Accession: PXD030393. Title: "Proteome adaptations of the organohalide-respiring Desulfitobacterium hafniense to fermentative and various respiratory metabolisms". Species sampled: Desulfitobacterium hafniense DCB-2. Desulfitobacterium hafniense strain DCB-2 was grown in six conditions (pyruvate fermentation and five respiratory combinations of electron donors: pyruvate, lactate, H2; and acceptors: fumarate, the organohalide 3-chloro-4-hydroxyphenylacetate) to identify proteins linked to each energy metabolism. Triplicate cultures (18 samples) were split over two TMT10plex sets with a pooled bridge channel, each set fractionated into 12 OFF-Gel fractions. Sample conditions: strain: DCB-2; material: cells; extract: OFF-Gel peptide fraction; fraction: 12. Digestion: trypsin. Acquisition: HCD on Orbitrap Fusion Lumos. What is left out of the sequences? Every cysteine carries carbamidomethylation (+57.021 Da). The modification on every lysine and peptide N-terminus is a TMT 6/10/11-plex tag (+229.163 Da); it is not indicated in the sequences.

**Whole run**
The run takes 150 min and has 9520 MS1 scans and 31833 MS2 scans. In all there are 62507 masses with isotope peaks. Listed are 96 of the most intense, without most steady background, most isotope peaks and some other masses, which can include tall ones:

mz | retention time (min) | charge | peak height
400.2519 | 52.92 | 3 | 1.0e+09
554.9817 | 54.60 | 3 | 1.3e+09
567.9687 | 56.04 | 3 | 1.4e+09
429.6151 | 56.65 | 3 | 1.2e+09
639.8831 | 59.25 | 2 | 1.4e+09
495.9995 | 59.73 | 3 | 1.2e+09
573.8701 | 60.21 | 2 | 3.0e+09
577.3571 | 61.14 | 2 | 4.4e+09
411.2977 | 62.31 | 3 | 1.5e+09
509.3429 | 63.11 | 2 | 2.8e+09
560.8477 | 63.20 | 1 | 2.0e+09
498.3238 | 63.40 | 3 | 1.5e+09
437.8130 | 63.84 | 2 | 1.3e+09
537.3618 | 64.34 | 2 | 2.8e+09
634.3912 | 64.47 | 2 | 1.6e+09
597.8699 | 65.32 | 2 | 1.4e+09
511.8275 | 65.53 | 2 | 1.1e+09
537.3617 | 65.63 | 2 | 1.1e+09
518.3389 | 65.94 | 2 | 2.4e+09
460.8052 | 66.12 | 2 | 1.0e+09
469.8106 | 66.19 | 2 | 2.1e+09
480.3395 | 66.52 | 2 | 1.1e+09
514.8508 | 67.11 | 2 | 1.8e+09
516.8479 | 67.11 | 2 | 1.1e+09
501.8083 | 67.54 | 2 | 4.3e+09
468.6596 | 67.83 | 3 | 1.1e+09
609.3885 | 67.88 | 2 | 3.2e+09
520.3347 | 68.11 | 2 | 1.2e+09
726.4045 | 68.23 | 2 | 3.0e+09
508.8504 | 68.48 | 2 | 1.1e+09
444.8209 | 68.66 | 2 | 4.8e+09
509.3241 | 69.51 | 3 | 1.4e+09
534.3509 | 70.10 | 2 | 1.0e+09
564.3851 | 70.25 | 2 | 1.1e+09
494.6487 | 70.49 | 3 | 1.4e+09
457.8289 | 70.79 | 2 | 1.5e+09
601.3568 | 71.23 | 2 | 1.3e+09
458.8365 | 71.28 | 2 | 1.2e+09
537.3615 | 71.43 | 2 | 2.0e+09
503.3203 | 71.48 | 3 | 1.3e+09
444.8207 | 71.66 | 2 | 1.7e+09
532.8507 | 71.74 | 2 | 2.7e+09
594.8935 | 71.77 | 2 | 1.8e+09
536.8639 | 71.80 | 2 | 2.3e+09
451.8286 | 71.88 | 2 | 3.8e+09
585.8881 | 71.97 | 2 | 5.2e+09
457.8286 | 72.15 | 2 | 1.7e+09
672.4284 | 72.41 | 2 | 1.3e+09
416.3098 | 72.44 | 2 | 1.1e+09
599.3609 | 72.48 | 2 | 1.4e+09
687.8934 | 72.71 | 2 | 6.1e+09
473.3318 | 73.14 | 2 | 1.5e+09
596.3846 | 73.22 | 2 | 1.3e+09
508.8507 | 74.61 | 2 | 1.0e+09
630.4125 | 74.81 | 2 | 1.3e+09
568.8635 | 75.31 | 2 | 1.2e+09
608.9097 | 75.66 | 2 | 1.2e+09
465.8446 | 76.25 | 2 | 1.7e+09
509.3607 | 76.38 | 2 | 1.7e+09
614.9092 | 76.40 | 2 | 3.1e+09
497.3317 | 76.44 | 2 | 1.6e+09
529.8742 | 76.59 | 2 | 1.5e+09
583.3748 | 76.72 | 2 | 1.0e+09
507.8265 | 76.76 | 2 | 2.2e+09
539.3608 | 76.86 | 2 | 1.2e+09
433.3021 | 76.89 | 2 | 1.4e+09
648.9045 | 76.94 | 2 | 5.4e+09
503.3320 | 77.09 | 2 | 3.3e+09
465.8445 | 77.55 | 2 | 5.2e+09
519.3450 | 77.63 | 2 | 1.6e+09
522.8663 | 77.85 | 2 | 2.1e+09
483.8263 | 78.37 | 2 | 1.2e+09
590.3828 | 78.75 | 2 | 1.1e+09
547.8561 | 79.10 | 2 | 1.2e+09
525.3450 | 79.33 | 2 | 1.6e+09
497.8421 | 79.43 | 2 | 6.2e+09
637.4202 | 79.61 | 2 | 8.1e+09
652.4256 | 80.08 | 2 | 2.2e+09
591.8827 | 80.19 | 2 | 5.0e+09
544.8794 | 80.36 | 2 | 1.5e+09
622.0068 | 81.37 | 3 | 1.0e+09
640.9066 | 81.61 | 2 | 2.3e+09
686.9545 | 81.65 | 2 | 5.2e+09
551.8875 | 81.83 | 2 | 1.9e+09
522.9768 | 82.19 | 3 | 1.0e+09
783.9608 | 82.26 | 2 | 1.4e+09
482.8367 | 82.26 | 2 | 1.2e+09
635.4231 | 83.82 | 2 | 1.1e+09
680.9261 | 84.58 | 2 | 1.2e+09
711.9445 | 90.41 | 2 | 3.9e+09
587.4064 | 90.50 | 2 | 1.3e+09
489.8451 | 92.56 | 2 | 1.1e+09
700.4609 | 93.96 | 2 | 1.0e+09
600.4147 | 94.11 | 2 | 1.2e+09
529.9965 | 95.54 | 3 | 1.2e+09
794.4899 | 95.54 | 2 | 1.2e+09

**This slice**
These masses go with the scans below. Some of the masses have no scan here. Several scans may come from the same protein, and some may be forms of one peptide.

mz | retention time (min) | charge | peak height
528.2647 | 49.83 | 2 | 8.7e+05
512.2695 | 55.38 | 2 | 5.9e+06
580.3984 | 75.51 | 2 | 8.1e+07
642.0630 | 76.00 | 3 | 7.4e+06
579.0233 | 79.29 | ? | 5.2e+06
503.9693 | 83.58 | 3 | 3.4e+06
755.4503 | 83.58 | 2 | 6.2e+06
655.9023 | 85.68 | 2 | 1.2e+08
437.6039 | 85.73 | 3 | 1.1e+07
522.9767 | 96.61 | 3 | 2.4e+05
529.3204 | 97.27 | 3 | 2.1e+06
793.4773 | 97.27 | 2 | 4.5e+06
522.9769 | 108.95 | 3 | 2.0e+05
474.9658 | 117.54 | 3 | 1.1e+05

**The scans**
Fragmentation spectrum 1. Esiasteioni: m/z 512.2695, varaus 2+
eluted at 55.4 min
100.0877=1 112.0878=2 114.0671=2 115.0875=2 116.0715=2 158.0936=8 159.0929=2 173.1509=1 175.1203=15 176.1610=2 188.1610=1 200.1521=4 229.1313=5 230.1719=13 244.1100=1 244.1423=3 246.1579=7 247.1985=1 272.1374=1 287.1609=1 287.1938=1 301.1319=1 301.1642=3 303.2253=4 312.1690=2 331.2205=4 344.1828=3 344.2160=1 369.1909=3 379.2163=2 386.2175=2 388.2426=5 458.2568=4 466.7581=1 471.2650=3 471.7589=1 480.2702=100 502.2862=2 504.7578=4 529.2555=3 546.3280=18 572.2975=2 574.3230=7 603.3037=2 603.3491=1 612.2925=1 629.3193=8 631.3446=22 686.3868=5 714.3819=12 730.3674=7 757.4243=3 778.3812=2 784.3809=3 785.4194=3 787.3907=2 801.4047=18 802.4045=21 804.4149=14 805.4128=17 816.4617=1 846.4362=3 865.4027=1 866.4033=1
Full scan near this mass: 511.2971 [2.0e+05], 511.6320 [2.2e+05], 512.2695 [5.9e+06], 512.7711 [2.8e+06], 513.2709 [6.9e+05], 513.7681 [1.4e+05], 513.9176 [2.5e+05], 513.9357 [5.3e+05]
Interpretation: TGWGM(ox)AR, probability 99%
Assigned peaks: 480.27 -> prec-CH4SO(2+) | 631.34 -> b4 | 546.33 -> a3 | 175.12 -> y1 | 230.17 -> whole tag | 714.38 -> b5-CH4SO | 629.32 -> y6-CH4SO | 158.09 -> y1-NH3 | 246.16 -> y2 | 574.32 -> b3 | 388.24 -> b2 | 229.13 -> y2-NH3 | 331.22 -> b1 | 303.23 -> a1 | 785.42 -> b6-CH4SO | 386.22 -> y4-CH4SO | 159.09 -> immonium W | 112.09 -> immonium R-NH3 | 778.38 -> b5 | 572.30 -> y5-CH4SO | 603.35 -> a4 | 301.13 -> GWG internal

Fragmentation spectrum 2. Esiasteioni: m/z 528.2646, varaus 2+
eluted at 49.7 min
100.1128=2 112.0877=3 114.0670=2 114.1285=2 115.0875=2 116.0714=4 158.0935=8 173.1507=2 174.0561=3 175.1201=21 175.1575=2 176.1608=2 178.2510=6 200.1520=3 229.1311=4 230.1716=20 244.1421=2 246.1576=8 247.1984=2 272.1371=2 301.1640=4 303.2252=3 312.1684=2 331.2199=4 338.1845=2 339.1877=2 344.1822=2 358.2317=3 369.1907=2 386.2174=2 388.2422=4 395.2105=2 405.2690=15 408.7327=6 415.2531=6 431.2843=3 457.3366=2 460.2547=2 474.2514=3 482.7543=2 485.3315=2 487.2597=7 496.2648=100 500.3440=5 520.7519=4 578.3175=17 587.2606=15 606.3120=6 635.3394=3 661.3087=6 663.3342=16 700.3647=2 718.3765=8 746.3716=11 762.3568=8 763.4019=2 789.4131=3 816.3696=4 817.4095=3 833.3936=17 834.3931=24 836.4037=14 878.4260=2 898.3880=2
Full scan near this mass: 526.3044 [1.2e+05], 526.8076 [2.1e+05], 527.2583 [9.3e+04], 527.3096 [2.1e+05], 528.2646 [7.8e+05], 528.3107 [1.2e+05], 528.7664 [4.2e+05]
Against scan 1, this peptide measures about 31.99 Da heavier. The peaks in common include that scan's b1, b2, y1 and y2. Moved by the same mass: scan 1's b3 to 606.31, b4 to 663.33.
Interpretation: TGW(diox)GM(ox)AR, probability 90%
Assigned peaks: 496.26 -> prec-CH4SO(2+) | 175.12 -> y1 | 230.17 -> whole tag | 578.32 -> a3 | 663.33 -> b4 | 746.37 -> b5-CH4SO | 158.09 -> y1-NH3 | 246.16 -> y2 | 606.31 -> b3 | 661.31 -> y6-CH4SO | 331.22 -> b1 | 388.24 -> b2 | 229.13 -> y2-NH3 | 635.34 -> a4 | 303.23 -> a1 | 112.09 -> immonium R-NH3 | 817.41 -> b6-CH4SO | 386.22 -> y4-CH4SO

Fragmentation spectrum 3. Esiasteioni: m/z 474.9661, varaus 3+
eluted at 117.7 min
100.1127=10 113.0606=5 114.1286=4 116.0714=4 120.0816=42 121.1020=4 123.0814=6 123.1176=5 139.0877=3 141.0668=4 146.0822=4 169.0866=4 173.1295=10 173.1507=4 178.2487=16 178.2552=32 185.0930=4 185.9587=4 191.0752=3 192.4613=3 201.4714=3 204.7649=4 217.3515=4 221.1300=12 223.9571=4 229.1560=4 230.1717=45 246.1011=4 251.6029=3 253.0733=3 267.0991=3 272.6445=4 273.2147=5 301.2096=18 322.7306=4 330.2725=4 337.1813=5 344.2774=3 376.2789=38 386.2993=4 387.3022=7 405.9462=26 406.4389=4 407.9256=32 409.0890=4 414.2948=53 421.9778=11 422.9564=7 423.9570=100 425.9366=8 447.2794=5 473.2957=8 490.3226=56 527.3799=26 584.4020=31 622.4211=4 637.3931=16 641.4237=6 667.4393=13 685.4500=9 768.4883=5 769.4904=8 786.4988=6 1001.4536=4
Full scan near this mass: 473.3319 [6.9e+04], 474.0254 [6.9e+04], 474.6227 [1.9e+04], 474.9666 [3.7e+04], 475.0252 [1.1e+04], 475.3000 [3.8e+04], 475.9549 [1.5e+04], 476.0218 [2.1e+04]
Interpretation: ALLGTTFNK, probability 99%
Assigned peaks: 490.32 -> y2 | 414.29 -> b2 | 230.17 -> whole tag | 120.08 -> immonium F | 376.28 -> y1 | 584.40 -> b4 | 527.38 -> b3 | 301.21 -> b1 | 637.39 -> y3 | 667.44 -> b5-H2O | 685.45 -> b5 | 473.30 -> y2-NH3 | 786.50 -> b6 | 768.49 -> b6-H2O | 273.21 -> a1 | 386.30 -> a2

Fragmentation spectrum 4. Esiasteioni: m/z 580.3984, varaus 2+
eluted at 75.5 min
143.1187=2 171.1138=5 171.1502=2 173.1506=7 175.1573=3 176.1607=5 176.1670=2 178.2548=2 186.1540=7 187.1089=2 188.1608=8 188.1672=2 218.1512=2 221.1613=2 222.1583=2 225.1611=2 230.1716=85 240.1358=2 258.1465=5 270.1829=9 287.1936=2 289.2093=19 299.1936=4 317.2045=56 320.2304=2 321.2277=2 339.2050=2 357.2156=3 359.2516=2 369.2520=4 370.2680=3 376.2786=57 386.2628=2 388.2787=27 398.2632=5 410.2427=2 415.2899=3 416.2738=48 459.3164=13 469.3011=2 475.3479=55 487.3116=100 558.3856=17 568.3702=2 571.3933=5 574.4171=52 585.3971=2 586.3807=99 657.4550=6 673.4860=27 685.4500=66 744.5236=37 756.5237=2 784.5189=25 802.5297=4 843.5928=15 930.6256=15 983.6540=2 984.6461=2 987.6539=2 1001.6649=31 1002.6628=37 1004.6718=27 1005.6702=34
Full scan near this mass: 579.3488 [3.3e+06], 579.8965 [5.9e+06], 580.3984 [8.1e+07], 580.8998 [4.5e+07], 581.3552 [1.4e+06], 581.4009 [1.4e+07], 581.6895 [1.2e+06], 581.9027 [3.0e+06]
Interpretation: SVAVVVK, probability 99%
Assigned peaks: 487.31 -> b3 | 586.38 -> b4 | 230.17 -> whole tag | 685.45 -> b5 | 376.28 -> y1 | 317.20 -> b1 | 475.35 -> y2 | 574.42 -> y3 | 416.27 -> b2 | 744.52 -> y5 | 388.28 -> a2 | 673.49 -> y4 | 784.52 -> b6 | 289.21 -> a1 | 558.39 -> a4 | 843.59 -> y6 | 459.32 -> a3 | 270.18 -> VAV internal | 657.46 -> a5 | 398.26 -> b2-H2O | 171.11 -> VA internal | 571.39 -> prec-H2O(2+) | 369.25 -> VAVV internal | 143.12 -> VA-CO internal | 756.52 -> a6 | 469.30 -> b3-H2O | 568.37 -> b4-H2O | 359.25 -> y1-NH3

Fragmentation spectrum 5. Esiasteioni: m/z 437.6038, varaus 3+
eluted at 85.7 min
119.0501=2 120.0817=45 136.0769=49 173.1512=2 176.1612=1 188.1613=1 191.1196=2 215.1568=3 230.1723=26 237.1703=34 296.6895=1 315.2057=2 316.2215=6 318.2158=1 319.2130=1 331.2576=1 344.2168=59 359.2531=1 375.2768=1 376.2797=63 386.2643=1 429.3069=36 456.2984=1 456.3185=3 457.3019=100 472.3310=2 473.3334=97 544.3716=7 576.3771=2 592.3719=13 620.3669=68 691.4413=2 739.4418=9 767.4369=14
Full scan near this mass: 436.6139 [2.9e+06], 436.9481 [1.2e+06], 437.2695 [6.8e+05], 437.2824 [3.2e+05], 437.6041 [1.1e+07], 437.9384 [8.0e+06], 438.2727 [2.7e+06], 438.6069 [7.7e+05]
Interpretation: NIYFAPK, probability 99%
Assigned peaks: 457.30 -> b2 | 473.33 -> y2 | 620.37 -> b3 | 376.28 -> y1 | 344.22 -> b1 | 136.08 -> immonium Y | 120.08 -> immonium F | 429.31 -> a2 | 237.17 -> y2(2+) | 230.17 -> whole tag | 767.44 -> b4 | 592.37 -> a3 | 739.44 -> a4 | 544.37 -> y3 | 316.22 -> a1 | 691.44 -> y4 | 359.25 -> y1-NH3

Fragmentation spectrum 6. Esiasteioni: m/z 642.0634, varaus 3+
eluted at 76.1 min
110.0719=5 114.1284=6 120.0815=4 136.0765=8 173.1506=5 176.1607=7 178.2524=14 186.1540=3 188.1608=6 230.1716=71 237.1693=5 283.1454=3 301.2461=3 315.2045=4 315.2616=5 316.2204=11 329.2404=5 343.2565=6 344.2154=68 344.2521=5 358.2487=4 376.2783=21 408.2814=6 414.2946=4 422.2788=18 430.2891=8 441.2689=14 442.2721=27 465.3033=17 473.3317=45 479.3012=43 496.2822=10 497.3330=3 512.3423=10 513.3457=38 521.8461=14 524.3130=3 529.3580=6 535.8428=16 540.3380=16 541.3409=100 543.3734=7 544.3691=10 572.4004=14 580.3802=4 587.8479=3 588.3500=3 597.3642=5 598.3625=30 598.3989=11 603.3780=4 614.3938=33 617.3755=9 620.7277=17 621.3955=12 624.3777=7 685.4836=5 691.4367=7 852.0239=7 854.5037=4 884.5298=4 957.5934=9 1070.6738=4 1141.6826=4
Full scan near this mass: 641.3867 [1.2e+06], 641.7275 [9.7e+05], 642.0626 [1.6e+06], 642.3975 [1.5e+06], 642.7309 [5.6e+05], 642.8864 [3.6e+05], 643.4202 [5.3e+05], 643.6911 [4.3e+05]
Against scan 5, this peptide measures about 613.38 Da heavier. The peaks in common include that scan's y1, y2, y2(2+), y3 and y4. Moved by the same mass: that scan's b1 to 957.59 (b5 here), b2 to 1070.67 (b6 here).
Interpretation: KGAQNIYFAPK, probability 99%
Assigned peaks: 230.17 -> whole tag | 473.33 -> y2 | 479.30 -> b5(2+) | 376.28 -> y1 | 422.28 -> b4(2+) | 535.84 -> b6(2+) | 544.37 -> y3 | 617.38 -> b7(2+) | 957.59 -> b5 | 136.08 -> immonium Y | 691.44 -> y4 | 237.17 -> y2(2+) | 854.50 -> y5 | 120.08 -> immonium F | 358.25 -> b3(2+) | 1070.67 -> b6

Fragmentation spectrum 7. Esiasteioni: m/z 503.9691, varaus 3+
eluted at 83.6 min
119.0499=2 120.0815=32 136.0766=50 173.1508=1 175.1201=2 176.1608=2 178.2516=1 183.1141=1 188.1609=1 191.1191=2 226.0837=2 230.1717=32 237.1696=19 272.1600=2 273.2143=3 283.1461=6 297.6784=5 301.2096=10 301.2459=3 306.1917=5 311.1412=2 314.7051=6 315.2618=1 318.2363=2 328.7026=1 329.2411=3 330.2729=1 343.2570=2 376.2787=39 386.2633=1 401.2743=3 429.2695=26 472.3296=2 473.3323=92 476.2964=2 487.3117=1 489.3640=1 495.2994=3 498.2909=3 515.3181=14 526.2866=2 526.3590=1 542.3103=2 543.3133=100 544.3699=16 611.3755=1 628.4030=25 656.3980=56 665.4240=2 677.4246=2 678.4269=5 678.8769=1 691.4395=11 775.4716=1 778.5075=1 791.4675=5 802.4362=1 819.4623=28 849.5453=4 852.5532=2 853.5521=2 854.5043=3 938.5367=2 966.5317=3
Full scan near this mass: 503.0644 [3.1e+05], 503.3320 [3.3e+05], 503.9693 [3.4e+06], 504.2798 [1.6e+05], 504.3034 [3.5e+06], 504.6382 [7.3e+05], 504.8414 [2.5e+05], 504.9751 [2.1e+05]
Relative to scan 5, the neutral mass is about 199.10 Da heavier. The peaks in common include scan 5's y1, y2, y2(2+), y3 and y4. Shifted by that mass: that scan's b1 to 543.31 (b3 here), b2 to 656.40 (b4 here), b3 to 819.46 (b5 here), b4 to 966.53 (b6 here).
Interpretation: AQNIYFAPK, probability 99%
Assigned peaks: 543.31 -> b3 | 473.33 -> y2 | 656.40 -> b4 | 136.08 -> immonium Y | 376.28 -> y1 | 120.08 -> immonium F | 230.17 -> whole tag | 819.46 -> b5 | 429.27 -> b2 | 628.40 -> a4 | 237.17 -> y2(2+) | 544.37 -> y3 | 515.32 -> a3 | 691.44 -> y4 | 301.21 -> b1 | 283.15 -> YF-CO internal | 791.47 -> a5 | 498.29 -> prec-NH3(3+) | 854.50 -> y5 | 966.53 -> b6 | 401.27 -> a2 | 273.21 -> a1 | 311.14 -> YF internal | 526.29 -> b3-NH3 | 938.54 -> a6 | 802.44 -> b5-NH3 | 526.36 -> y3-H2O

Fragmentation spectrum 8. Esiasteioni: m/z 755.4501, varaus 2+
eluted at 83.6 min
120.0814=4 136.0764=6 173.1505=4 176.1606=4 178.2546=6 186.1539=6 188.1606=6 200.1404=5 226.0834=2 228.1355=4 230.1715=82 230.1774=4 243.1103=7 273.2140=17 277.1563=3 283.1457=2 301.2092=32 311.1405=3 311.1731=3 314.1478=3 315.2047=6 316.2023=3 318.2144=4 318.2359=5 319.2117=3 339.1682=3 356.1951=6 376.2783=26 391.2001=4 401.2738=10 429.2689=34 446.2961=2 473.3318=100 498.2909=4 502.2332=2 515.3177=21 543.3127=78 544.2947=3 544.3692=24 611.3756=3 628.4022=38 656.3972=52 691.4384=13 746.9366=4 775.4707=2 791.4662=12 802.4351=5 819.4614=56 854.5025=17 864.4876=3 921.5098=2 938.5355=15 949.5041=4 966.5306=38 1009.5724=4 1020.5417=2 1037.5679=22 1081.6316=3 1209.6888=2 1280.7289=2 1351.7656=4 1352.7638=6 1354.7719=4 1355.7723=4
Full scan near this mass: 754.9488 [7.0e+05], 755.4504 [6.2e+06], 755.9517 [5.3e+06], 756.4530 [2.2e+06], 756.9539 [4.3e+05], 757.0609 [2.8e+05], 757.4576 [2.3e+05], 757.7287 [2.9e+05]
Same neutral mass as scan 7, at another charge and at about the same time. The peaks in common include scan 7's b4, b5, b6, y1, y2, y3, y4 and y5.
Interpretation: AQNIYFAPK, probability 99%
Assigned peaks: 473.33 -> y2 | 230.17 -> whole tag | 543.31 -> b3 | 819.46 -> b5 | 656.40 -> b4 | 966.53 -> b6 | 628.40 -> a4 | 429.27 -> b2 | 301.21 -> b1 | 376.28 -> y1 | 544.37 -> y3 | 1037.57 -> b7 | 515.32 -> a3 | 273.21 -> a1 | 854.50 -> y5 | 938.54 -> a6 | 691.44 -> y4 | 791.47 -> a5 | 401.27 -> a2 | 243.11 -> QN internal | 356.20 -> QNI internal | 136.08 -> immonium Y | 200.14 -> NI-CO internal | 802.44 -> b5-NH3 | 228.14 -> NI internal | 1009.57 -> a7 | 120.08 -> immonium F | 391.20 -> NIY internal | 949.50 -> b6-NH3 | 746.94 -> prec-NH3(2+) | 311.14 -> YF internal | 1081.63 -> y7 | 277.16 -> IY internal | 283.15 -> YF-CO internal | 1020.54 -> b7-NH3 | 1209.69 -> y8

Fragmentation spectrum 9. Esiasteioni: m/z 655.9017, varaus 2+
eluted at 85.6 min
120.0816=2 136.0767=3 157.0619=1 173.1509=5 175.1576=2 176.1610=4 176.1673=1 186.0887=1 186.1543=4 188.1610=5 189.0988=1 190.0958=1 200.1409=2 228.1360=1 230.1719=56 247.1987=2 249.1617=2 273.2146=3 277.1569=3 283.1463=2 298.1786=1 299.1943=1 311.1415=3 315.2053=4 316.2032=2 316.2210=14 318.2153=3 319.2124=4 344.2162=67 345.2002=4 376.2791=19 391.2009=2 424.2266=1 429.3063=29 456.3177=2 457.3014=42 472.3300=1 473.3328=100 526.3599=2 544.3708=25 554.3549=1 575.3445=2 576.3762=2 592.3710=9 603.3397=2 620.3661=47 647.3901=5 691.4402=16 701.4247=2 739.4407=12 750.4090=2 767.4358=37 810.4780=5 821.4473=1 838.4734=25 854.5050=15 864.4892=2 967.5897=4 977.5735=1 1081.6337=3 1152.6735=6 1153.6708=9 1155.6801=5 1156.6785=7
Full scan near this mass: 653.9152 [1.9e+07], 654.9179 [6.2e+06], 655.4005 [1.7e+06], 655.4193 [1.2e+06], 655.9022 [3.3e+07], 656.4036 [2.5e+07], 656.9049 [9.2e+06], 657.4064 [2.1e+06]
The same neutral mass as scan 5, in a different charge state and at about the same time. Recurring here: that scan's b1, b2, b3, b4, y1, y2, y3 and y4.
Interpretation: NIYFAPK, probability 99%
Assigned peaks: 473.33 -> y2 | 344.22 -> b1 | 230.17 -> whole tag | 620.37 -> b3 | 457.30 -> b2 | 767.44 -> b4 | 429.31 -> a2 | 838.47 -> b5 | 544.37 -> y3 | 376.28 -> y1 | 691.44 -> y4 | 854.51 -> y5 | 316.22 -> a1 | 739.44 -> a4 | 592.37 -> a3 | 810.48 -> a5 | 647.39 -> prec-NH3(2+) | 967.59 -> y6 | 136.08 -> immonium Y | 277.16 -> IY internal | 311.14 -> YF internal | 283.15 -> YF-CO internal | 526.36 -> y3-H2O | 603.34 -> b3-NH3 | 750.41 -> b4-NH3 | 249.16 -> IY-CO internal | 120.08 -> immonium F | 424.23 -> IYF internal | 821.45 -> b5-NH3

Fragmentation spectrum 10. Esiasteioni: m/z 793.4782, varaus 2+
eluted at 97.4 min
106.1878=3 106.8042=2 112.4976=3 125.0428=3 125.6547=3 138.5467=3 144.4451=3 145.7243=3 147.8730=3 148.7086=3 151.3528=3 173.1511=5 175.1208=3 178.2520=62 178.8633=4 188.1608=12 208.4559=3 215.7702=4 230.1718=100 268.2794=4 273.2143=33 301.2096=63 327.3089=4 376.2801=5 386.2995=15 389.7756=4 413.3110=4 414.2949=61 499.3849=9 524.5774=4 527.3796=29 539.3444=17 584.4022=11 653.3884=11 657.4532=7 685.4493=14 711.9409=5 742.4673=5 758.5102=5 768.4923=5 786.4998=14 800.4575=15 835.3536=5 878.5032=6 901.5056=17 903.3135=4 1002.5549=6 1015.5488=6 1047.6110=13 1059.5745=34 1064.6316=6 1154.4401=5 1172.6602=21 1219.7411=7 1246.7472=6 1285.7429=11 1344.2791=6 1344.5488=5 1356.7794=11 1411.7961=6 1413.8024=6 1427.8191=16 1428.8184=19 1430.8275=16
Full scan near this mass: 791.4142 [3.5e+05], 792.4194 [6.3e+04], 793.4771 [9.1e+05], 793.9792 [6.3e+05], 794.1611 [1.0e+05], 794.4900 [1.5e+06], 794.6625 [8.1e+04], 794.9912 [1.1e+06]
Compared with scan 3, this peptide measures about 163.07 Da heavier. The peaks in common include scan 3's b1, b2, b3, b4, b5 and b6. Shifted by that mass: that scan's y1 to 539.34 (y2 here), y2 to 653.39 (y3 here), y3 to 800.46 (y4 here).
Interpretation: ALLGTTFNKY, probability 99%
Assigned peaks: 230.17 -> whole tag | 301.21 -> b1 | 414.29 -> b2 | 1059.57 -> y7 | 273.21 -> a1 | 527.38 -> b3 | 1172.66 -> y8 | 901.51 -> y5 | 539.34 -> y2 | 800.46 -> y4 | 386.30 -> a2 | 685.45 -> b5 | 786.50 -> b6 | 1047.61 -> b8 | 653.39 -> y3 | 584.40 -> b4 | 1285.74 -> y9 | 499.38 -> a3 | 657.45 -> a5 | 1002.55 -> y6 | 768.49 -> b6-H2O

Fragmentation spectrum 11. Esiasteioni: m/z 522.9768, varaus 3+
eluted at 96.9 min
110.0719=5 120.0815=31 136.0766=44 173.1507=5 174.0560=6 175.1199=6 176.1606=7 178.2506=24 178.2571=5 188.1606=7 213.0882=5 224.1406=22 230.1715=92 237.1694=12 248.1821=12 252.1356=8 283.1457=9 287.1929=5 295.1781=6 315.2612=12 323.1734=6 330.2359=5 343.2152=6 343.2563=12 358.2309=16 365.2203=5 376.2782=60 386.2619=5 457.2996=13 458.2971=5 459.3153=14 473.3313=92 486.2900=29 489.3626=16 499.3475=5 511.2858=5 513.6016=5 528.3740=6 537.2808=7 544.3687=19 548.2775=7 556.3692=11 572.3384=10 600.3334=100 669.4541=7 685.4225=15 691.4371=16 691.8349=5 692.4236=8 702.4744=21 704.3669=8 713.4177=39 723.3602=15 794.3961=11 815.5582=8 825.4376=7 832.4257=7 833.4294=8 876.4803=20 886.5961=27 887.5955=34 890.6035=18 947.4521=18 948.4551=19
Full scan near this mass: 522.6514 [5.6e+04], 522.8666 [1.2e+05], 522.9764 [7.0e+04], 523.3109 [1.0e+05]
Compared with scan 8, the neutral mass is about 57.02 Da heavier. The peaks in common include scan 8's y1, y2, y3 and y4. Shifted by that mass: that scan's b1 to 358.23 (b2 here), b2 to 486.29 (b3 here), b3 to 600.33 (b4 here), b4 to 713.42 (b5 here), b5 to 876.48 (b6 here).
Interpretation: GAQNIYFAPK, probability 99%
Assigned peaks: 600.33 -> b4 | 473.33 -> y2 | 230.17 -> whole tag | 376.28 -> y1 | 136.08 -> immonium Y | 713.42 -> b5 | 120.08 -> immonium F | 486.29 -> b3 | 876.48 -> b6 | 544.37 -> y3 | 358.23 -> b2 | 691.44 -> y4 | 685.42 -> a5 | 237.17 -> y2(2+) | 572.34 -> a4 | 458.30 -> a3 | 287.19 -> b1 | 330.24 -> a2

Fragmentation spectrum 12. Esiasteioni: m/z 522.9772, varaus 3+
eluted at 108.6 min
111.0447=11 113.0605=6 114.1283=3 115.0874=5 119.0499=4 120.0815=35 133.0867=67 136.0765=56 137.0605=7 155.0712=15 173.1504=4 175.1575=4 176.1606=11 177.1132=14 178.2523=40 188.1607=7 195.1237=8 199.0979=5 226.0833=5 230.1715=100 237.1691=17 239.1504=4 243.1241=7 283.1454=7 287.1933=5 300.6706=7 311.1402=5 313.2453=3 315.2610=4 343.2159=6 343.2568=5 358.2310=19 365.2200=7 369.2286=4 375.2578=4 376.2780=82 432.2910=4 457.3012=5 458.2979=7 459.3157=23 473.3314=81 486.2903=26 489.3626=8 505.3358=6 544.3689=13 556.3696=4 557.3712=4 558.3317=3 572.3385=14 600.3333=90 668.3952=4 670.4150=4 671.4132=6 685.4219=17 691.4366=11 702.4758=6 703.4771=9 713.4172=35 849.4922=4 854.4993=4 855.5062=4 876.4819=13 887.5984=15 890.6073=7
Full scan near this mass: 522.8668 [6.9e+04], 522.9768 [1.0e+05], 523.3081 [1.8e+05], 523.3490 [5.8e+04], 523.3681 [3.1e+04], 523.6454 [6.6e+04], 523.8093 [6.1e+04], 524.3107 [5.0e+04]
Same precursor as scan 11, but 12 min later. The peaks in common include that scan's b4, b5, b6, y1, y2, y2(2+), y3 and y4.
Interpretation: GAQNIYFAPK, probability 99%
Assigned peaks: 230.17 -> whole tag | 600.33 -> b4 | 376.28 -> y1 | 473.33 -> y2 | 136.08 -> immonium Y | 713.42 -> b5 | 120.08 -> immonium F | 486.29 -> b3 | 358.23 -> b2 | 237.17 -> y2(2+) | 685.42 -> a5 | 572.34 -> a4 | 876.48 -> b6 | 544.37 -> y3 | 691.44 -> y4 | 283.15 -> YF-CO internal | 458.30 -> a3 | 311.14 -> YF internal | 287.19 -> b1 | 855.51 -> y5 iso1 | 854.50 -> y5

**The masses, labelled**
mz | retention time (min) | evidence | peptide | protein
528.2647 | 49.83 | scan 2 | TGW(diox)GM(ox)AR | Putative cell wall binding repeat 2-containing protein (B8FWI6)
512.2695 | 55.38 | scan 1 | TGWGM(ox)AR | Putative cell wall binding repeat 2-containing protein (B8FWI6)
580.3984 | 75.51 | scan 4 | SVAVVVK | Putative cell wall binding repeat 2-containing protein (B8FWI6)
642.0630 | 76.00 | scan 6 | KGAQNIYFAPK | Putative cell wall binding repeat 2-containing protein (B8FWI6)
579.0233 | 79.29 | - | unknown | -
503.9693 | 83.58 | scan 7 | AQNIYFAPK | Putative cell wall binding repeat 2-containing protein (B8FWI6)
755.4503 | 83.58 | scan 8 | AQNIYFAPK | Putative cell wall binding repeat 2-containing protein (B8FWI6)
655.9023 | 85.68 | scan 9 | NIYFAPK | Putative cell wall binding repeat 2-containing protein (B8FWI6)
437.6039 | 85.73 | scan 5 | NIYFAPK | Putative cell wall binding repeat 2-containing protein (B8FWI6)
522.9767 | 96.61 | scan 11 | GAQNIYFAPK | Putative cell wall binding repeat 2-containing protein (B8FWI6)
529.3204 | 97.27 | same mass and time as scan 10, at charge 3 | ALLGTTFNKY | Putative cell wall binding repeat 2-containing protein (B8FWI6)
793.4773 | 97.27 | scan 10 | ALLGTTFNKY | Putative cell wall binding repeat 2-containing protein (B8FWI6)
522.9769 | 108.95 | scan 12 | GAQNIYFAPK | Putative cell wall binding repeat 2-containing protein (B8FWI6)
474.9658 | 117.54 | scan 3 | ALLGTTFNK | Putative cell wall binding repeat 2-containing protein (B8FWI6)

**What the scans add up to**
- Scans 1, 2, 3, 4, 5, 6, 7, 8, 9, 10, 11 and 12: 8 peptides of Putative cell wall binding repeat 2-containing protein (Dhaf_4483, B8FWI6). These scans cover residues 1013-1019, 1046-1055, 1062-1072 and 1078-1084 of its 1135 residues.